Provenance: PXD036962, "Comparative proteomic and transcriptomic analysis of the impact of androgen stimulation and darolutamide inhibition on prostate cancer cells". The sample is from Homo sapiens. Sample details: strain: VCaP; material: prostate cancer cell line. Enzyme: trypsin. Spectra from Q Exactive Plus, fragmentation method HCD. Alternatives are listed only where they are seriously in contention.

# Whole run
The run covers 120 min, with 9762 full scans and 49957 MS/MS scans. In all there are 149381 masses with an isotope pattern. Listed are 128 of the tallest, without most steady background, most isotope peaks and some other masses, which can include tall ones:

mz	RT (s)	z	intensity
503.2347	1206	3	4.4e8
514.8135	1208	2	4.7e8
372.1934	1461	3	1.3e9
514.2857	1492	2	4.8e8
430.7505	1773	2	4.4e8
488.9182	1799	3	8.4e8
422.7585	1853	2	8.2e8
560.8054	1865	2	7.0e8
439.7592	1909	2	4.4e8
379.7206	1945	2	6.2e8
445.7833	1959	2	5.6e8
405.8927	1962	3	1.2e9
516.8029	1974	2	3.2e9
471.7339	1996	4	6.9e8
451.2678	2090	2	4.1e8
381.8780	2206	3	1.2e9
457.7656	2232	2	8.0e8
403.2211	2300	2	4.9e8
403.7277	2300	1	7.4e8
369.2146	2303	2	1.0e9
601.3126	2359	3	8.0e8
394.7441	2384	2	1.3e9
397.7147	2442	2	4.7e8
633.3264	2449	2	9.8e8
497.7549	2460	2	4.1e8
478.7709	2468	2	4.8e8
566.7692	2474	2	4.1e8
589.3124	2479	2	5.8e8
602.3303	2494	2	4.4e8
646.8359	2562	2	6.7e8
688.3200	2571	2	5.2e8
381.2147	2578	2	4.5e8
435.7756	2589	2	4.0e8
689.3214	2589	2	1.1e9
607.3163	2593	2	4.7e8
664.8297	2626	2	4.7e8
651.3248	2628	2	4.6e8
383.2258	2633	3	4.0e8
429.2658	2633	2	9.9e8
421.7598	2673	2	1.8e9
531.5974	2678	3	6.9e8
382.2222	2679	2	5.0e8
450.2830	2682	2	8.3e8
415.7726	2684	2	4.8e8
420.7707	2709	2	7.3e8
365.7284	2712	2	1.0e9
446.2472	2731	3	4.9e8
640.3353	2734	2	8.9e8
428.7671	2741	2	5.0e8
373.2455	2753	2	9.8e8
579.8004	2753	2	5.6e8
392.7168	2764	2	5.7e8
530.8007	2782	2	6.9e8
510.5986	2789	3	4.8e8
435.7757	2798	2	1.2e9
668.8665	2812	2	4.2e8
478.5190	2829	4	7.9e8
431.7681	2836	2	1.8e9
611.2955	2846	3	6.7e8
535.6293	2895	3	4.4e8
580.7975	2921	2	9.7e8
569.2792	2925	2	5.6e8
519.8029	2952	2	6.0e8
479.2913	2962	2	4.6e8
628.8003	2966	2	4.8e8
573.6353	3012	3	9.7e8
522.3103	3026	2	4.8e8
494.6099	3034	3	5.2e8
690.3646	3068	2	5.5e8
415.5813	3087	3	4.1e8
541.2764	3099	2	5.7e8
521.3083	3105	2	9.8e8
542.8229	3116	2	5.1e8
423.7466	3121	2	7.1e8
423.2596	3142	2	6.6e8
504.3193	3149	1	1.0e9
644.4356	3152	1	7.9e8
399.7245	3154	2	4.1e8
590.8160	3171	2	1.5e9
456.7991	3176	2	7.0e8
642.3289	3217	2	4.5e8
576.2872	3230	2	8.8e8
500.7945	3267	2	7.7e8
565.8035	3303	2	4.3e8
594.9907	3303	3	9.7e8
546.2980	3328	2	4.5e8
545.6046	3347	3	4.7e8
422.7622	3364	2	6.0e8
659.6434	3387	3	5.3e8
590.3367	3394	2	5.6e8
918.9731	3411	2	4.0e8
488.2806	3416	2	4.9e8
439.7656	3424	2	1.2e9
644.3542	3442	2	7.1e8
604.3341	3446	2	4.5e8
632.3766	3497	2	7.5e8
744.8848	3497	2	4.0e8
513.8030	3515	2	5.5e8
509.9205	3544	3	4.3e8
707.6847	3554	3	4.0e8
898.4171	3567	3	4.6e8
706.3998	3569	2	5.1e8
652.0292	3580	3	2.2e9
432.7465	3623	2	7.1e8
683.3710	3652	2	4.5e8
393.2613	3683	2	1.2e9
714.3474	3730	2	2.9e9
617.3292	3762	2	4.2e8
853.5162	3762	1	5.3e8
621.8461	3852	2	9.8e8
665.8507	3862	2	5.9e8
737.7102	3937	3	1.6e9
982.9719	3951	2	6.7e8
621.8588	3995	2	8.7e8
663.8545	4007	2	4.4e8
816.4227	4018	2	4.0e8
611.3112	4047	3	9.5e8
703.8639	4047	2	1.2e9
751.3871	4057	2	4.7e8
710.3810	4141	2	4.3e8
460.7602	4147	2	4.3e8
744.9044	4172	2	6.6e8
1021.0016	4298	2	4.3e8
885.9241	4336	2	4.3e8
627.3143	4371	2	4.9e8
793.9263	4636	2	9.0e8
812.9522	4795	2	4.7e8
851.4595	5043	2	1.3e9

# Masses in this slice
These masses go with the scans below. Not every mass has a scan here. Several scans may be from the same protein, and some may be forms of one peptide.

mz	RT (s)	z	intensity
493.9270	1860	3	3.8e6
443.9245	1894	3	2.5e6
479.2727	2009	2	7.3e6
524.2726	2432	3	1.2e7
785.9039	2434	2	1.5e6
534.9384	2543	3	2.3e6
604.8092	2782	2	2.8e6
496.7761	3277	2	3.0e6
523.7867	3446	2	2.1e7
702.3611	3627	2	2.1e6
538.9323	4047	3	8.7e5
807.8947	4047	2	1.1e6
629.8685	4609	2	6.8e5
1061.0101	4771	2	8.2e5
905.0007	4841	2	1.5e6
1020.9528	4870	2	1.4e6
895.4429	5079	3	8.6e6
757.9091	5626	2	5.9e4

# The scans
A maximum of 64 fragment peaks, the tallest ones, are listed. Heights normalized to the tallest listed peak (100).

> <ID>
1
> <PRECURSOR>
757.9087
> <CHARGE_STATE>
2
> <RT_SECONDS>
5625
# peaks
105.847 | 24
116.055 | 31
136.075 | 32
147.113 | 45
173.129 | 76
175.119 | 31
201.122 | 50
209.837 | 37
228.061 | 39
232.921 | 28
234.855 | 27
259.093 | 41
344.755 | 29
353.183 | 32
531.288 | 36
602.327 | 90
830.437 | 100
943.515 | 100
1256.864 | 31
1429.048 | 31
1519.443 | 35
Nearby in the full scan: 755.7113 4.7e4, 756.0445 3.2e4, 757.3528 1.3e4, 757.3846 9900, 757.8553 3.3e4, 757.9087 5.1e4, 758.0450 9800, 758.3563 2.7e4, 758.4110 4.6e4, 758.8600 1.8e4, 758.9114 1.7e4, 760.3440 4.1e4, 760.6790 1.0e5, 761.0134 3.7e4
Hits:
#1 SLEELLLDAN(+0.98)QLR, probability 0.85
#2 SLEELLLDANQ(+0.98)LR, probability 0.10
Peak annotations for the leading candidate: 175.119 = y1, 531.288 = y4, 602.327 = y5, 830.437 = y7, 943.515 = y8, 201.122 = b2, 173.129 = a2, 259.093 = internal-EE

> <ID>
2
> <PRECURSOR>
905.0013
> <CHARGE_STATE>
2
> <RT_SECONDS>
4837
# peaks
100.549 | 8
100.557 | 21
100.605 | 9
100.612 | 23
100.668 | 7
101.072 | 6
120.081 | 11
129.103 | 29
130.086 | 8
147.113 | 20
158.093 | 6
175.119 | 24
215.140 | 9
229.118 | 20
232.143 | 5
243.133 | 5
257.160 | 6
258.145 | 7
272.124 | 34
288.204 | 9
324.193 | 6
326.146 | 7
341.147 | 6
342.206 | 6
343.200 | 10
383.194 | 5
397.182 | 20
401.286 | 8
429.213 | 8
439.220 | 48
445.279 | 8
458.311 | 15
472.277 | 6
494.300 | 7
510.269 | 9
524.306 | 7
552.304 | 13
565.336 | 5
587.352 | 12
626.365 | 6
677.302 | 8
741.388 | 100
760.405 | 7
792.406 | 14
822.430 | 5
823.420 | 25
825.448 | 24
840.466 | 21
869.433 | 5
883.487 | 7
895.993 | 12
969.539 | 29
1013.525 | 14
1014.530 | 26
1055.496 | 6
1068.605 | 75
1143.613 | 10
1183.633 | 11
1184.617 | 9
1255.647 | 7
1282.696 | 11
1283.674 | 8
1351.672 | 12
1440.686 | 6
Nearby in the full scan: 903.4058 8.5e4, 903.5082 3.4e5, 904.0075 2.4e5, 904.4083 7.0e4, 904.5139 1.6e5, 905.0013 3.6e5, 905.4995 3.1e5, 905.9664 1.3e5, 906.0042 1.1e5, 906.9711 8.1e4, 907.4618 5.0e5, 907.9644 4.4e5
Hits:
#1 (+27.99)-RTGAIVDVPVGEELLGR, probability 0.85
Peak annotations: 175.119 = y1, 232.143 = y2, 458.311 = y4, 587.352 = y5, 969.539 = y9, 1068.605 = y10, 1183.633 = y11, 1282.696 = y12, 626.365 = b6, 741.388 = b7, 840.466 = b8, 1351.672 = b13, 158.093 = y1-NH3, 326.146 = b3-NH3, 397.182 = b4-NH3, 510.269 = b5-NH3, 823.420 = b8-NH3, 895.993 = p-H2O++, 215.140 = internal-EL-CO, 243.133 = internal-EL, 343.200 = internal-TGAI, 383.194 = internal-PVGE

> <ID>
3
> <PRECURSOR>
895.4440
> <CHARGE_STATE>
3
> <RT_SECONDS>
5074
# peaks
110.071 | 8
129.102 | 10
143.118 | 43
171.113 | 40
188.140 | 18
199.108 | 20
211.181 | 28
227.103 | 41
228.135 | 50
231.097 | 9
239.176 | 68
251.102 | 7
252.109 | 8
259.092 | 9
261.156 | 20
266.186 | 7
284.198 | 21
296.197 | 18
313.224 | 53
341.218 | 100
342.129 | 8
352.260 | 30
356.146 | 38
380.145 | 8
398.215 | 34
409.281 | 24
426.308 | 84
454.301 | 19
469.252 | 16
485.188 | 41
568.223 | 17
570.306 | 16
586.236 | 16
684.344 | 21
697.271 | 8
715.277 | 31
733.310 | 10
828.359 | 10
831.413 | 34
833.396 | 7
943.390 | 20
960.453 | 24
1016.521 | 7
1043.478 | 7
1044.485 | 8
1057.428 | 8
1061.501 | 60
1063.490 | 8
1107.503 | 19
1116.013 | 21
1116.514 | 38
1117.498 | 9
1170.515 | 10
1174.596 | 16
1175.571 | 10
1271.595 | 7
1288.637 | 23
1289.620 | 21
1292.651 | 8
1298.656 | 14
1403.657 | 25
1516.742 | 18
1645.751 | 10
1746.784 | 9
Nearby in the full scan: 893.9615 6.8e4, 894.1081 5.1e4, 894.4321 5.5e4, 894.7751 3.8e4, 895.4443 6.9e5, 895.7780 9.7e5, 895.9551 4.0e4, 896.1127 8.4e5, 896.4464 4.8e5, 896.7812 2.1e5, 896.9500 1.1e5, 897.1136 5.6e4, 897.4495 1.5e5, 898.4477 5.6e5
Hits:
#1 GLLGLPEEETELDNLTEFNTAHNK, probability 0.99
Peak annotations: 261.156 = y2, 398.215 = y3, 469.252 = y4, 570.306 = y5, 684.344 = y6, 831.413 = y7, 960.453 = y8, 1061.501 = y9, 1174.596 = y10, 1288.637 = y11, 1403.657 = y12, 1516.742 = y13, 1116.013 = y19++, 171.113 = b2, 284.198 = b3, 341.218 = b4, 454.301 = b5, 129.102 = y1-H2O, 1044.485 = y9-NH3, 1271.595 = y11-NH3, 1107.503 = y19-NH3++, 266.186 = b3-H2O, 143.118 = a2, 313.224 = a4, 426.308 = a5, 199.108 = internal-PE-CO, 227.103 = internal-PE, 228.135 = internal-NL, 231.097 = internal-ET, 252.109 = internal-HN, 259.092 = internal-EE, 356.146 = internal-PEE, 485.188 = internal-PEEE, 586.236 = internal-PEEET, 715.277 = internal-PEEETE, 110.071 = imm H, 1116.514 = y19++ iso1

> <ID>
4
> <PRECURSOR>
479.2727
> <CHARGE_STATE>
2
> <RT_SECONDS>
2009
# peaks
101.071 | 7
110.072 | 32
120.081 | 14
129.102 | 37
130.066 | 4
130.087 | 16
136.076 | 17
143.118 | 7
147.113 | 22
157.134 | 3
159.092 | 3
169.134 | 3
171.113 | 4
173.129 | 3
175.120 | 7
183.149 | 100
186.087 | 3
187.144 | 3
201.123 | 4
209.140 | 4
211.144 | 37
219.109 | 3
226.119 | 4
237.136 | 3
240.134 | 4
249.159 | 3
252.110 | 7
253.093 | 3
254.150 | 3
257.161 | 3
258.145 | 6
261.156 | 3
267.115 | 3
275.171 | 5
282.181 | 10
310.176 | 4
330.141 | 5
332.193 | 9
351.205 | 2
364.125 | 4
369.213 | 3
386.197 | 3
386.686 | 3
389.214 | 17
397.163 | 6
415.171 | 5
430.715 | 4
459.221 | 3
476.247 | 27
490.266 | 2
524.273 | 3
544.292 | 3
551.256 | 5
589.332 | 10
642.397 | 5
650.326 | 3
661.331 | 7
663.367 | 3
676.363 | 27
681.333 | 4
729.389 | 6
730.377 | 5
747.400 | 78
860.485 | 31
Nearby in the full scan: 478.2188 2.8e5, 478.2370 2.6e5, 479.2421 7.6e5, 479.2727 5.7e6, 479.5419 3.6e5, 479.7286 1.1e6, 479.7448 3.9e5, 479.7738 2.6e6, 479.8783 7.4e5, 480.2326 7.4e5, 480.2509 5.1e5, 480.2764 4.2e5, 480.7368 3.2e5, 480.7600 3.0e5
Hits:
#1 PLASLSGGQK, probability 0.99
Peak annotations: 147.113 = y1, 275.171 = y2, 332.193 = y3, 389.214 = y4, 476.247 = y5, 589.332 = y6, 676.363 = y7, 747.400 = y8, 860.485 = y9, 211.144 = b2, 282.181 = b3, 369.213 = b4, 129.102 = y1-H2O, 130.087 = y1-NH3, 257.161 = y2-H2O, 258.145 = y2-NH3, 459.221 = y5-NH3, 729.389 = y8-H2O, 730.377 = y8-NH3, 351.205 = b4-H2O, 183.149 = a2, 173.129 = internal-SL-CO, 186.087 = internal-GQ, 201.123 = internal-SL, 330.141 = internal-SGGQ, 101.071 = imm Q

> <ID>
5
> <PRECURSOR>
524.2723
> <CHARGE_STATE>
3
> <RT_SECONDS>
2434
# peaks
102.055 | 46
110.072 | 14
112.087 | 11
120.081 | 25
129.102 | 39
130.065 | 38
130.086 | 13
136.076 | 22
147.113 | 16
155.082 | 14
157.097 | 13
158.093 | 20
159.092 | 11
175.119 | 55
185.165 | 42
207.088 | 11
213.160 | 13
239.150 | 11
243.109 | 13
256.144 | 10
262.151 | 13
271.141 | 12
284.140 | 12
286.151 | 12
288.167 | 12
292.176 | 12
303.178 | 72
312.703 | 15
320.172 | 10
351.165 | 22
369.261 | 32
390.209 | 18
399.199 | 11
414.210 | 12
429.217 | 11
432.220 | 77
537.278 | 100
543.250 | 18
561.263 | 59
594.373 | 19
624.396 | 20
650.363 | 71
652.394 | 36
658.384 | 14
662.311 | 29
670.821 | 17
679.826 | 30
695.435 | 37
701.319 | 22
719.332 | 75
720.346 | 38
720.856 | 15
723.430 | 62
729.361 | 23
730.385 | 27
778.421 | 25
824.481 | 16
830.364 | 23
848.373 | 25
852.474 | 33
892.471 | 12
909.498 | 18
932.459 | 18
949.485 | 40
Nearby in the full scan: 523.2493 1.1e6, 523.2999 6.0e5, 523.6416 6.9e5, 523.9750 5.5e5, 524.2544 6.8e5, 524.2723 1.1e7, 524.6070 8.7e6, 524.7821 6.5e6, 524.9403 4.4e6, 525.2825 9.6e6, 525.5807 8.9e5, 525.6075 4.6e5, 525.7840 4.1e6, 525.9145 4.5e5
Hits:
#1 IVRPWAEGTEEGAR, probability 0.99
Peak annotations: 175.119 = y1, 303.178 = y3, 432.220 = y4, 561.263 = y5, 662.311 = y6, 719.332 = y7, 848.373 = y8, 679.826 = y12++, 729.361 = y13++, 213.160 = b2, 369.261 = b3, 652.394 = b5, 723.430 = b6, 852.474 = b7, 909.498 = b8, 158.093 = y1-NH3, 286.151 = y3-NH3, 414.210 = y4-H2O, 543.250 = y5-H2O, 701.319 = y7-H2O, 351.165 = y7-H2O++, 830.364 = y8-H2O, 670.821 = y12-H2O++, 892.471 = b8-NH3, 185.165 = a2, 624.396 = a5, 695.435 = a6, 824.481 = a7, 256.144 = internal-PW-CO, 284.140 = internal-PW, 102.055 = imm E, 112.087 = imm R-NH3, 159.092 = imm W
Probable second peptide in the scan: VGNQIFQSR (2+, m/z 524.78): 157.097 = b2, 262.151 = y2, 271.141 = b3, 390.209 = y3, 399.199 = b4, 537.278 = y4, 650.363 = y5, 778.421 = y6, 949.485 = y8

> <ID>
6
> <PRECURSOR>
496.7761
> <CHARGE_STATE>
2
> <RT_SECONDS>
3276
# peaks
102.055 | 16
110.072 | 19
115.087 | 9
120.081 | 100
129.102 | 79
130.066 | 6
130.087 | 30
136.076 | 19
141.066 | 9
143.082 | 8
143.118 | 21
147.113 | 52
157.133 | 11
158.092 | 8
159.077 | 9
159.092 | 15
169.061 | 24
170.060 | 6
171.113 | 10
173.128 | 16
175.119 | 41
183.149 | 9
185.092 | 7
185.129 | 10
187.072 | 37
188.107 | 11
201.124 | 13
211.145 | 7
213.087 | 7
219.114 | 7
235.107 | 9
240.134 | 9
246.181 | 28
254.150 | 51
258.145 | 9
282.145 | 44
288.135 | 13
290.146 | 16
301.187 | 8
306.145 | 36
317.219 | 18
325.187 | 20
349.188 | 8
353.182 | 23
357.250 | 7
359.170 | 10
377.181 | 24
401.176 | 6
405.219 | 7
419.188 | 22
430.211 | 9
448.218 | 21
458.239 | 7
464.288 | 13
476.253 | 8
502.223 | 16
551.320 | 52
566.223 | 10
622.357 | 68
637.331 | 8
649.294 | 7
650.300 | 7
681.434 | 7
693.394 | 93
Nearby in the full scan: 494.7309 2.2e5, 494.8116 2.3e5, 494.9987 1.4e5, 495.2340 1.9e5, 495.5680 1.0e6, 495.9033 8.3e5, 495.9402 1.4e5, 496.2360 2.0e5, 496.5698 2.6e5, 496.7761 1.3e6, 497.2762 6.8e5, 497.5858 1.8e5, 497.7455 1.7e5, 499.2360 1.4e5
Hits:
#1 EGIAASFAVK, probability 0.99
Peak annotations: 147.113 = y1, 246.181 = y2, 317.219 = y3, 464.288 = y4, 551.320 = y5, 622.357 = y6, 693.394 = y7, 187.072 = b2, 129.102 = y1-H2O, 130.087 = y1-NH3, 169.061 = b2-H2O, 282.145 = b3-H2O, 353.182 = b4-H2O, 102.055 = a1, 159.077 = a2, 115.087 = internal-AA-CO, 143.082 = internal-AA, 143.118 = internal-GI-CO, 157.133 = internal-IA-CO, 171.113 = internal-GI, 185.129 = internal-IA, 219.114 = internal-FA, 235.107 = internal-SF, 288.135 = internal-ASF-H2O, 306.145 = internal-ASF, 377.181 = internal-AASF, 120.081 = imm F

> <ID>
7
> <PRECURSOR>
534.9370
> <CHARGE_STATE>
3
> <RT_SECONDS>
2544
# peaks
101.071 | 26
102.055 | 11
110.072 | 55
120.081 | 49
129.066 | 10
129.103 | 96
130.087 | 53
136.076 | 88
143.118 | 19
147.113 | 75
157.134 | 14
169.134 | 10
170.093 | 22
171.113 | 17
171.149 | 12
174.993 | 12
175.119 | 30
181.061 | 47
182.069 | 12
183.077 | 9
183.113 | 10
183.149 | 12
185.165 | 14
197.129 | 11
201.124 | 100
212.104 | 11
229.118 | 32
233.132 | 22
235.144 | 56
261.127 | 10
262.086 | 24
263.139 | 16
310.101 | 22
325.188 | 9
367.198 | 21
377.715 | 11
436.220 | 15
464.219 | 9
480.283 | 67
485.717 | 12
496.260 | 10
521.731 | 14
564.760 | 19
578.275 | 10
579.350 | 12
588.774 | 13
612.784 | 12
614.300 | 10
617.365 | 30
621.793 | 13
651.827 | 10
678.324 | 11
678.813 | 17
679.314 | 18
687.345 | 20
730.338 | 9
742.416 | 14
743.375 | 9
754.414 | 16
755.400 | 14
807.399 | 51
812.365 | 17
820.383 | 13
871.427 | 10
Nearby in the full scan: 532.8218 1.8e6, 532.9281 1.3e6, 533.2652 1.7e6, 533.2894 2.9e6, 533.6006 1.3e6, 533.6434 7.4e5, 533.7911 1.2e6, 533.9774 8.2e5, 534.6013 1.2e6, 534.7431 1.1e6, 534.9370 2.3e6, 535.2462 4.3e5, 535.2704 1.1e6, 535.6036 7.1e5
Hits: not identified

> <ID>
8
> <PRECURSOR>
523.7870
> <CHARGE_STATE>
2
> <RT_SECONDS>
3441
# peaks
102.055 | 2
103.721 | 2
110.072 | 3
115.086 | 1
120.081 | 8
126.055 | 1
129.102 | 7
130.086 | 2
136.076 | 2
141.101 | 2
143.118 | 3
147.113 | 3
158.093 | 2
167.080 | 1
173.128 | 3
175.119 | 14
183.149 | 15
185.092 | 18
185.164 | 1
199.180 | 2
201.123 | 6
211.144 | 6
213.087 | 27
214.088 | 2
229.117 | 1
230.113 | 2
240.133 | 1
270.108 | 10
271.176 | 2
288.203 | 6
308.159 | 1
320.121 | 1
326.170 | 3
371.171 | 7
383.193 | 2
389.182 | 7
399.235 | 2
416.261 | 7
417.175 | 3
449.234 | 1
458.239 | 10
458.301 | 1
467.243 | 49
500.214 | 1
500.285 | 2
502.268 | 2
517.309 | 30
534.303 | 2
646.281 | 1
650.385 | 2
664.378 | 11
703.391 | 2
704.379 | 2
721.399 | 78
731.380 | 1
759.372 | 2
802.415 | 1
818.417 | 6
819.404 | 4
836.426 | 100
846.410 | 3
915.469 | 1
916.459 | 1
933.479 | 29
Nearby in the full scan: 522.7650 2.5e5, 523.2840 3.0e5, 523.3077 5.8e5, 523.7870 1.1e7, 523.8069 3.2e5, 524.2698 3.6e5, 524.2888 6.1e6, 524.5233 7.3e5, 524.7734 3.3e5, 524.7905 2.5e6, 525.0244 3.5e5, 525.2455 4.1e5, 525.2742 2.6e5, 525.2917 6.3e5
Hits:
#1 LPDGFTQLR, probability 0.99
Peak annotations: 175.119 = y1, 288.203 = y2, 416.261 = y3, 517.309 = y4, 664.378 = y5, 721.399 = y6, 836.426 = y7, 933.479 = y8, 467.243 = y8++, 211.144 = b2, 326.170 = b3, 383.193 = b4, 759.372 = b7, 158.093 = y1-NH3, 271.176 = y2-NH3, 399.235 = y3-NH3, 500.285 = y4-NH3, 703.391 = y6-H2O, 704.379 = y6-NH3, 818.417 = y7-H2O, 819.404 = y7-NH3, 915.469 = y8-H2O, 916.459 = y8-NH3, 458.239 = y8-H2O++, 308.159 = b3-H2O, 183.149 = a2, 185.092 = internal-PD-CO, 213.087 = internal-PD, 230.113 = internal-TQ, 270.108 = internal-PDG, 417.175 = internal-PDGF, 646.281 = internal-PDGFTQ, 120.081 = imm F, 214.088 = internal-PD iso1

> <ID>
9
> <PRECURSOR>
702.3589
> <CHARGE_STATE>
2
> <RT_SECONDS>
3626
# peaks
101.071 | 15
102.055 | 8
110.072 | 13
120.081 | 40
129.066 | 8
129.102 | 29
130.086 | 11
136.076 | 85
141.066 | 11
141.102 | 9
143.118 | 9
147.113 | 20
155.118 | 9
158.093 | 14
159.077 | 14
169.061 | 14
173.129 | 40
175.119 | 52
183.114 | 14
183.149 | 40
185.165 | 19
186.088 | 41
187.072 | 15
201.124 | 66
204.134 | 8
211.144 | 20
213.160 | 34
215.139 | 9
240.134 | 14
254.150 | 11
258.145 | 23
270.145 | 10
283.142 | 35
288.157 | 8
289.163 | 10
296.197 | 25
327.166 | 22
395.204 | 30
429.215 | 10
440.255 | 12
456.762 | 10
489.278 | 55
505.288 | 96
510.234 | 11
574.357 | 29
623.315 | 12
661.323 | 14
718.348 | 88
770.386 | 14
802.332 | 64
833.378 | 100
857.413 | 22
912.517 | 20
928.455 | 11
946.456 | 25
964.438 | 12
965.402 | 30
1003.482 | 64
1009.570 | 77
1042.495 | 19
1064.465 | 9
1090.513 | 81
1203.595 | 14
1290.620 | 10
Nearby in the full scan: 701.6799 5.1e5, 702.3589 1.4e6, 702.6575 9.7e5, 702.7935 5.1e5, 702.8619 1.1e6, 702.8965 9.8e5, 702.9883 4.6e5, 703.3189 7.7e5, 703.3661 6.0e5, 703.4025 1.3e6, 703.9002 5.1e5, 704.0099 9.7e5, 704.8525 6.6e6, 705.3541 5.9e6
Hits:
#1 LSLSGLDGGDSINR, probability 0.99
Peak annotations: 175.119 = y1, 289.163 = y2, 489.278 = y4, 661.323 = y6, 718.348 = y7, 833.378 = y8, 946.456 = y9, 1003.482 = y10, 1090.513 = y11, 1203.595 = y12, 1290.620 = y13, 201.124 = b2, 158.093 = y1-NH3, 928.455 = y9-H2O, 183.114 = b2-H2O, 296.197 = b3-H2O, 440.255 = b5-H2O, 173.129 = a2, 240.134 = internal-LSG-H2O, 258.145 = internal-LSG, 270.145 = internal-SLS-H2O, 288.157 = internal-SLS

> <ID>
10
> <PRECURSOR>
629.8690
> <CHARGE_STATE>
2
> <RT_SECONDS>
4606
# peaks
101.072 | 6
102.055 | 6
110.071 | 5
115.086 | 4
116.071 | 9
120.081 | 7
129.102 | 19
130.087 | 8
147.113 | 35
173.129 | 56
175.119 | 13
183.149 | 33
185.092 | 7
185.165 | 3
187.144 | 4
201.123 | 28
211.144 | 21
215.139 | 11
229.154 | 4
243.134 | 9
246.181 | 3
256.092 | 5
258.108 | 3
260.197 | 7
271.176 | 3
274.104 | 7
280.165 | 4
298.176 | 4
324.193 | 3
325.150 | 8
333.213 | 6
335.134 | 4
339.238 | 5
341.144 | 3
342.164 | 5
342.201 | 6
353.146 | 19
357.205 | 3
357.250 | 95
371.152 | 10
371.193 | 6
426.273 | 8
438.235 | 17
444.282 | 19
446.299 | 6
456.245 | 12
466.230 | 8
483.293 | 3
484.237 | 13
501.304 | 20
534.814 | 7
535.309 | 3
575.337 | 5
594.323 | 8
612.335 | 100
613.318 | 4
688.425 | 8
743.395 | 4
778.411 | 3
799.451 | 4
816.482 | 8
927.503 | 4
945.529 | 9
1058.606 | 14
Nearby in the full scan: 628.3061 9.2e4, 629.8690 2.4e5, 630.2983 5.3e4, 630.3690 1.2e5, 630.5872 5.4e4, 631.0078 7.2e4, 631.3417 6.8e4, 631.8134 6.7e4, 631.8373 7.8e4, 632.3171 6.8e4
Hits:
#1 TVLEQLELSVK, probability 0.99
Peak annotations: 147.113 = y1, 246.181 = y2, 333.213 = y3, 446.299 = y4, 575.337 = y5, 688.425 = y6, 816.482 = y7, 945.529 = y8, 1058.606 = y9, 201.123 = b2, 129.102 = y1-H2O, 130.087 = y1-NH3, 229.154 = y2-NH3, 799.451 = y7-NH3, 173.129 = a2, 324.193 = internal-VLE-H2O, 342.201 = internal-VLE, 371.193 = internal-LEQ, 101.072 = imm Q, 102.055 = imm E

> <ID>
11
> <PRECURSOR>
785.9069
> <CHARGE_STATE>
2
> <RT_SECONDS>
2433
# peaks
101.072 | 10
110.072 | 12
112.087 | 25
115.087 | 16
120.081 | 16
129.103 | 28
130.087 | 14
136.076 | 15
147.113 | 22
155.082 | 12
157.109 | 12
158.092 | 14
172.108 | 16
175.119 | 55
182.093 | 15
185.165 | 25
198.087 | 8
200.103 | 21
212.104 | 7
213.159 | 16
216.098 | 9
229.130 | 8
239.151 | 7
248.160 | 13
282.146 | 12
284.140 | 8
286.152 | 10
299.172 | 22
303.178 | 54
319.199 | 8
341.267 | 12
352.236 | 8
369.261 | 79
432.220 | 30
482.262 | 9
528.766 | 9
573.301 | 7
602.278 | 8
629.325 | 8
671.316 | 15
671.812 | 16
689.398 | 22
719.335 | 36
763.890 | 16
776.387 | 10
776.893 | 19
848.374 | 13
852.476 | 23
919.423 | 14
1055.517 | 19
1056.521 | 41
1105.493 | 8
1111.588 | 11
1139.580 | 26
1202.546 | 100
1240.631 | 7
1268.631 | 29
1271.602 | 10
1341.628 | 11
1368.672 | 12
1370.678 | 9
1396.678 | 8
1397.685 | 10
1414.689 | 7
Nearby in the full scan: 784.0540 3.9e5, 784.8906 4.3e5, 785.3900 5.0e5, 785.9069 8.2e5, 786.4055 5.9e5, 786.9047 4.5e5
Same neutral mass as scan 5, in a different charge state and at about the same time. The peaks in common include scan 5's b2, b3, b7, y1, y3, y4, y7 and y8.
Hits:
#1 IVRPWAEGTEEGAR, probability 0.99
Peak annotations: 175.119 = y1, 303.178 = y3, 432.220 = y4, 719.335 = y7, 848.374 = y8, 919.423 = y9, 1105.493 = y10, 1202.546 = y11, 213.159 = b2, 369.261 = b3, 852.476 = b7, 1139.580 = b10, 1268.631 = b11, 1396.678 = b13, 157.109 = y1-H2O, 158.092 = y1-NH3, 229.130 = y2-NH3, 286.152 = y3-NH3, 1341.628 = y12-NH3, 671.316 = y12-NH3++, 352.236 = b3-NH3, 185.165 = a2, 341.267 = a3, 1111.588 = a10, 1240.631 = a11, 776.893 = p-H2O++, 284.140 = internal-PW, 112.087 = imm R-NH3, 671.812 = y12-NH3++ iso1, 1397.685 = b13 iso1

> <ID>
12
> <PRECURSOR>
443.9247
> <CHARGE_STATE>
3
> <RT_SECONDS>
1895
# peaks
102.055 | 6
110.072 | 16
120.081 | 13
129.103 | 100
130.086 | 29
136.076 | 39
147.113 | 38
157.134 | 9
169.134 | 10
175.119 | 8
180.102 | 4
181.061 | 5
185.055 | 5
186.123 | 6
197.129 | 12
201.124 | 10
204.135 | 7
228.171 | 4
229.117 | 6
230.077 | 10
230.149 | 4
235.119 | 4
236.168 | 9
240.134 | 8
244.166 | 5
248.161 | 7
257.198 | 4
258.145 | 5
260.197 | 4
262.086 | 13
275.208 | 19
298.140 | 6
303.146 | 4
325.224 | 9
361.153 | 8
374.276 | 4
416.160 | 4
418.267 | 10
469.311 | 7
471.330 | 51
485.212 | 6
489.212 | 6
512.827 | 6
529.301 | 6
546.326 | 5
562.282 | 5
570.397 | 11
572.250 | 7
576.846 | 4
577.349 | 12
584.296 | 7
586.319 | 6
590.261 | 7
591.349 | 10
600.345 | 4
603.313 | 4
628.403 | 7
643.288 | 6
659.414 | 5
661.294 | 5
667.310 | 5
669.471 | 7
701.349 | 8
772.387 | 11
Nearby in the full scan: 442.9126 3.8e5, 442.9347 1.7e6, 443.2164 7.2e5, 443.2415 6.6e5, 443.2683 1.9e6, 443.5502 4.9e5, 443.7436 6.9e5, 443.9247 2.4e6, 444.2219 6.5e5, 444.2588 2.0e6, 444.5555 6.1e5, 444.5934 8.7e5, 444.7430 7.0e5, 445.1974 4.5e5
Hits:
#1 NM(+15.99)VQTAVVPVKK, probability 0.99
Peak annotations: 147.113 = y1, 275.208 = y2, 374.276 = y3, 471.330 = y4, 236.168 = y4++, 570.397 = y5, 669.471 = y6, 262.086 = b2, 361.153 = b3, 489.212 = b4, 590.261 = b5, 661.294 = b6, 129.103 = y1-H2O, 130.086 = y1-NH3, 257.198 = y2-H2O, 572.250 = b5-H2O, 643.288 = b6-H2O, 325.224 = internal-PVK

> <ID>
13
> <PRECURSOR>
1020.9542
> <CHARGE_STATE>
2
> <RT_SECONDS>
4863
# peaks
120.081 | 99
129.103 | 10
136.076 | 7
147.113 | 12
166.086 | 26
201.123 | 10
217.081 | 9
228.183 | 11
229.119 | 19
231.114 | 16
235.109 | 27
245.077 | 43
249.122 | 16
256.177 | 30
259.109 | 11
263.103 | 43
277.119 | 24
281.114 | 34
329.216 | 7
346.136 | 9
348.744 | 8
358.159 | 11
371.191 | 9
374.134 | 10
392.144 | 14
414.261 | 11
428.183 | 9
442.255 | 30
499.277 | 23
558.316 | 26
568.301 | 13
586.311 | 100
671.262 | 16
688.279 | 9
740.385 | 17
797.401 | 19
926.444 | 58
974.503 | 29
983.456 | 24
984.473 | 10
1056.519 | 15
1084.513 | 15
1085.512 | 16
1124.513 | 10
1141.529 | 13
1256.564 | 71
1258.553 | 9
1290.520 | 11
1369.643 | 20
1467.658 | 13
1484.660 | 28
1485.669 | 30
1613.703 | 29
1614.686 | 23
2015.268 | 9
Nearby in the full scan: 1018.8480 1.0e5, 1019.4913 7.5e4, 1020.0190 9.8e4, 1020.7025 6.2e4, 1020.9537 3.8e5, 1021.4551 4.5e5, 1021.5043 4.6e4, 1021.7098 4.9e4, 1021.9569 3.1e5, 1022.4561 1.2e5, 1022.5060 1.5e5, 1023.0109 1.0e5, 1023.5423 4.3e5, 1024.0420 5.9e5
Hits:
#1 RVWGSPGGEGTGDLDEFDF, probability 0.99
Peak annotations: 166.086 = y1, 281.114 = y2, 428.183 = y3, 256.177 = b2, 442.255 = b3, 499.277 = b4, 586.311 = b5, 740.385 = b7, 797.401 = b8, 926.444 = b9, 983.456 = b10, 1084.513 = b11, 1141.529 = b12, 1256.564 = b13, 1369.643 = b14, 1484.660 = b15, 1613.703 = b16, 263.103 = y2-H2O, 568.301 = b5-H2O, 1124.513 = b12-NH3, 1467.658 = b15-NH3, 228.183 = a2, 414.261 = a3, 558.316 = a5, 1056.519 = a11, 201.123 = internal-DL-CO, 217.081 = internal-DE-CO, 229.119 = internal-DL, 245.077 = internal-DE, 249.122 = internal-EF-CO, 259.109 = internal-EF-H2O, 277.119 = internal-EF, 358.159 = internal-LDE, 374.134 = internal-DEF-H2O, 392.144 = internal-DEF, 120.081 = imm F, 1085.512 = b11 iso1, 1485.669 = b15 iso1

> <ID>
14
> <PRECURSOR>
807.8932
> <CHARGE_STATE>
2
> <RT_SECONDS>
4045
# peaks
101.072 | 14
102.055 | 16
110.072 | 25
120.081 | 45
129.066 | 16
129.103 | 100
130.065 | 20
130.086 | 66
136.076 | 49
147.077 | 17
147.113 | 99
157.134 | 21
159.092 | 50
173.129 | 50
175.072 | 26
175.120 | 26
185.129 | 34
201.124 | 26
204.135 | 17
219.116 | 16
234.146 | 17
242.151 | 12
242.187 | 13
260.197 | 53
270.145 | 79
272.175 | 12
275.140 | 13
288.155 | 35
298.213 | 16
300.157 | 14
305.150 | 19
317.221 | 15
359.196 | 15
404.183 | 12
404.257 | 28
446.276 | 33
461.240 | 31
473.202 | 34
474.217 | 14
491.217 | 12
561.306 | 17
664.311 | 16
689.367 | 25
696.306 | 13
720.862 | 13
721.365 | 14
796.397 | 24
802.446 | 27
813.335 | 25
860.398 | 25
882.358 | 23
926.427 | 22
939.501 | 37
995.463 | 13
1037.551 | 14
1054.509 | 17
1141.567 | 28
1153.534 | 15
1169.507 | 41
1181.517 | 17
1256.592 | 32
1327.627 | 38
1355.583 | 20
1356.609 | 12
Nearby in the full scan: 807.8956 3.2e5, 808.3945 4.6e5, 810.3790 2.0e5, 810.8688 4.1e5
Hits:
#1 SSLADSDHLQDWLK, probability 0.99
Peak annotations: 147.113 = y1, 260.197 = y2, 446.276 = y3, 561.306 = y4, 689.367 = y5, 802.446 = y6, 939.501 = y7, 1141.567 = y9, 1256.592 = y10, 1327.627 = y11, 664.311 = y11++, 720.862 = y12++, 175.072 = b2, 288.155 = b3, 359.196 = b4, 474.217 = b5, 813.335 = b8, 926.427 = b9, 1169.507 = b11, 1355.583 = b12, 129.103 = y1-H2O, 130.086 = y1-NH3, 242.187 = y2-H2O, 270.145 = b3-H2O, 147.077 = a2, 157.134 = internal-LA-CO, 173.129 = internal-SL-CO, 185.129 = internal-LA, 201.124 = internal-SL, 242.151 = internal-LQ, 300.157 = internal-LAD, 101.072 = imm Q, 110.072 = imm H, 159.092 = imm W, 721.365 = y12++ iso1

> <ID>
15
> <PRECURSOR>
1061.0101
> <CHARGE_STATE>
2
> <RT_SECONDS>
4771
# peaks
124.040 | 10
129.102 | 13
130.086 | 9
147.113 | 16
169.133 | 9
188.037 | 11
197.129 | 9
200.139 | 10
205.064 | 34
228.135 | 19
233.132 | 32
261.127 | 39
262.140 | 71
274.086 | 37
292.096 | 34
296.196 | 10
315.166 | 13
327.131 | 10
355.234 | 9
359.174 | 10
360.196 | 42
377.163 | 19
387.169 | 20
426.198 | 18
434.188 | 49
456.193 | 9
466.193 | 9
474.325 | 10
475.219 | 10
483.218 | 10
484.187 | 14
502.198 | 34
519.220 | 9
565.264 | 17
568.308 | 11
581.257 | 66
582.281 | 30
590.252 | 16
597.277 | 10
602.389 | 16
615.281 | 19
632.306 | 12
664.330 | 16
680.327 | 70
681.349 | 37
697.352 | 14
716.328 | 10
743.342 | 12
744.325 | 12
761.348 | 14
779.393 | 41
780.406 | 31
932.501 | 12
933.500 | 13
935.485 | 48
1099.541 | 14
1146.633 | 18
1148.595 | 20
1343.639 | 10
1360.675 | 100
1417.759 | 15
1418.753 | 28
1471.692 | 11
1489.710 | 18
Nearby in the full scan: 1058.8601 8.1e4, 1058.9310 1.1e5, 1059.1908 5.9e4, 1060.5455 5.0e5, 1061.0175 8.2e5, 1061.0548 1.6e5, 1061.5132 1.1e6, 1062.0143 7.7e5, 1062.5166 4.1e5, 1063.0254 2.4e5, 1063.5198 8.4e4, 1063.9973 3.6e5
Hits:
#1 GM(+15.99)SLNLEPDNVGVVVFGN(+0.98)DK, probability 0.99
Peak annotations: 147.113 = y1, 262.140 = y2, 377.163 = y3, 434.188 = y4, 581.257 = y5, 680.327 = y6, 779.393 = y7, 935.485 = y9, 1148.595 = y11, 1360.675 = y13, 1489.710 = y14, 205.064 = b2, 292.096 = b3, 519.220 = b5, 632.306 = b6, 761.348 = b7, 129.102 = y1-H2O, 130.086 = y1-NH3, 1343.639 = y13-NH3, 274.086 = b3-H2O, 387.169 = b4-H2O, 502.198 = b5-NH3, 568.308 = b6-CH4SO, 615.281 = b6-NH3, 697.352 = b7-CH4SO, 743.342 = b7-H2O, 744.325 = b7-NH3, 200.139 = internal-LN-CO, 228.135 = internal-LN, 315.166 = internal-SLN, 327.131 = internal-PDN, 355.234 = internal-VGVV, 426.198 = internal-PDNV, 483.218 = internal-PDNVG

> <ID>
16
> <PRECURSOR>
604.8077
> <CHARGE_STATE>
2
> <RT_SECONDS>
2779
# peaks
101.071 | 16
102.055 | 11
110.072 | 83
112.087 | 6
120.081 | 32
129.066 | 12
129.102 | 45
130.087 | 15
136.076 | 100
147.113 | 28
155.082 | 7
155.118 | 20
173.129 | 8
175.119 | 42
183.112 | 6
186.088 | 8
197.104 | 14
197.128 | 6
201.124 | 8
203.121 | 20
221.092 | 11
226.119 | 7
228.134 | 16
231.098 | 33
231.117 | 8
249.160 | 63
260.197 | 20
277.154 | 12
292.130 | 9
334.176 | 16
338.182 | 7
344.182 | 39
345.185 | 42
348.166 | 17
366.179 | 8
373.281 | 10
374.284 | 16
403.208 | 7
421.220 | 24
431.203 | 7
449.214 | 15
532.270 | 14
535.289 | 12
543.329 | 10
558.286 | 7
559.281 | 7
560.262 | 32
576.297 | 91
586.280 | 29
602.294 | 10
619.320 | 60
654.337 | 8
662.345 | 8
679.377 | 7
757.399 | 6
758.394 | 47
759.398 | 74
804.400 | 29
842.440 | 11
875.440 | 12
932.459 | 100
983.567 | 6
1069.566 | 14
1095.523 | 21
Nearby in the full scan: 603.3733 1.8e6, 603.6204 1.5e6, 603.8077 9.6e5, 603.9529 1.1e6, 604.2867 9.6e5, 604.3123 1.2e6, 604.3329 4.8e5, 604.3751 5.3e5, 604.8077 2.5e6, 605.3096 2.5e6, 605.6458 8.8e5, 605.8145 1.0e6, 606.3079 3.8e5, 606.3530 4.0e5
Hits:
#1 IYGAGQPFAER, probability 0.99
Peak annotations: 175.119 = y1, 619.320 = y5, 804.400 = y7, 875.440 = y8, 932.459 = y9, 1095.523 = y10, 277.154 = b2, 334.176 = b3, 602.294 = y5-NH3, 249.160 = a2, 186.088 = internal-GAG, 292.130 = internal-YGA, 101.071 = imm Q, 102.055 = imm E, 112.087 = imm R-NH3, 120.081 = imm F, 136.076 = imm Y

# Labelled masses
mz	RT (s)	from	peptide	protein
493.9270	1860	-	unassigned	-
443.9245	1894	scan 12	NM(+15.99)VQTAVVPVKK	PPP1R8
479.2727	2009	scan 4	PLASLSGGQK	ABCF3
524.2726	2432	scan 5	IVRPWAEGTEEGAR	OS9
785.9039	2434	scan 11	IVRPWAEGTEEGAR	OS9
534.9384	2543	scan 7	unassigned	-
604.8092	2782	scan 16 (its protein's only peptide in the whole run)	IYGAGQPFAER	POLG (rests on one peptide)
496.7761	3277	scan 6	EGIAASFAVK	BZW2
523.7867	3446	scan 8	LPDGFTQLR	SCRIB
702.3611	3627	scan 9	LSLSGLDGGDSINR	USP34
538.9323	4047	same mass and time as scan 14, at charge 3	SSLADSDHLQDWLK	USP34
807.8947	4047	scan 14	SSLADSDHLQDWLK	USP34
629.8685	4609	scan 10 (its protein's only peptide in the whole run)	TVLEQLELSVK	KAT6A (rests on one peptide)
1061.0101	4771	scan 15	GM(+15.99)SLNLEPDNVGVVVFGN(+0.98)DK	ATP5F1A
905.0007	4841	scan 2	(+27.99)-RTGAIVDVPVGEELLGR	ATP5F1A
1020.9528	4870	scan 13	RVWGSPGGEGTGDLDEFDF	OS9
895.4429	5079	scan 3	GLLGLPEEETELDNLTEFNTAHNK	PPP1R8
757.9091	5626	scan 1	SLEELLLDAN(+0.98)QLR (site uncertain)	SCRIB (or a close relative)

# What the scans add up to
- Scans 1 and 8: 2 peptides of Protein scribble homolog (SCRIB, Q14160). These scans cover residues 37-49 and 120-128 of its 1655 residues. 1 of the peptides could also come from a close relative.
- Scans 2 and 15: 2 peptides of ATP synthase F(1) complex subunit alpha, mitochondrial (ATP5F1A, P25705). These scans cover residues 104-123 and 133-149 of its 553 residues.
- Scans 3 and 12: 2 peptides of Nuclear inhibitor of protein phosphatase 1 (PPP1R8, Q12972). These scans cover residues 152-175 and 224-235 of its 351 residues.
- Scans 5, 11 and 13: 2 peptides of Protein OS-9 (OS9, Q13438). These scans cover residues 595-608 and 649-667 of its 667 residues.
- Scans 9 and 14: 2 peptides of Ubiquitin carboxyl-terminal hydrolase 34 (USP34, Q70CQ2). These scans cover residues 1645-1658 and 1680-1693 of its 3546 residues.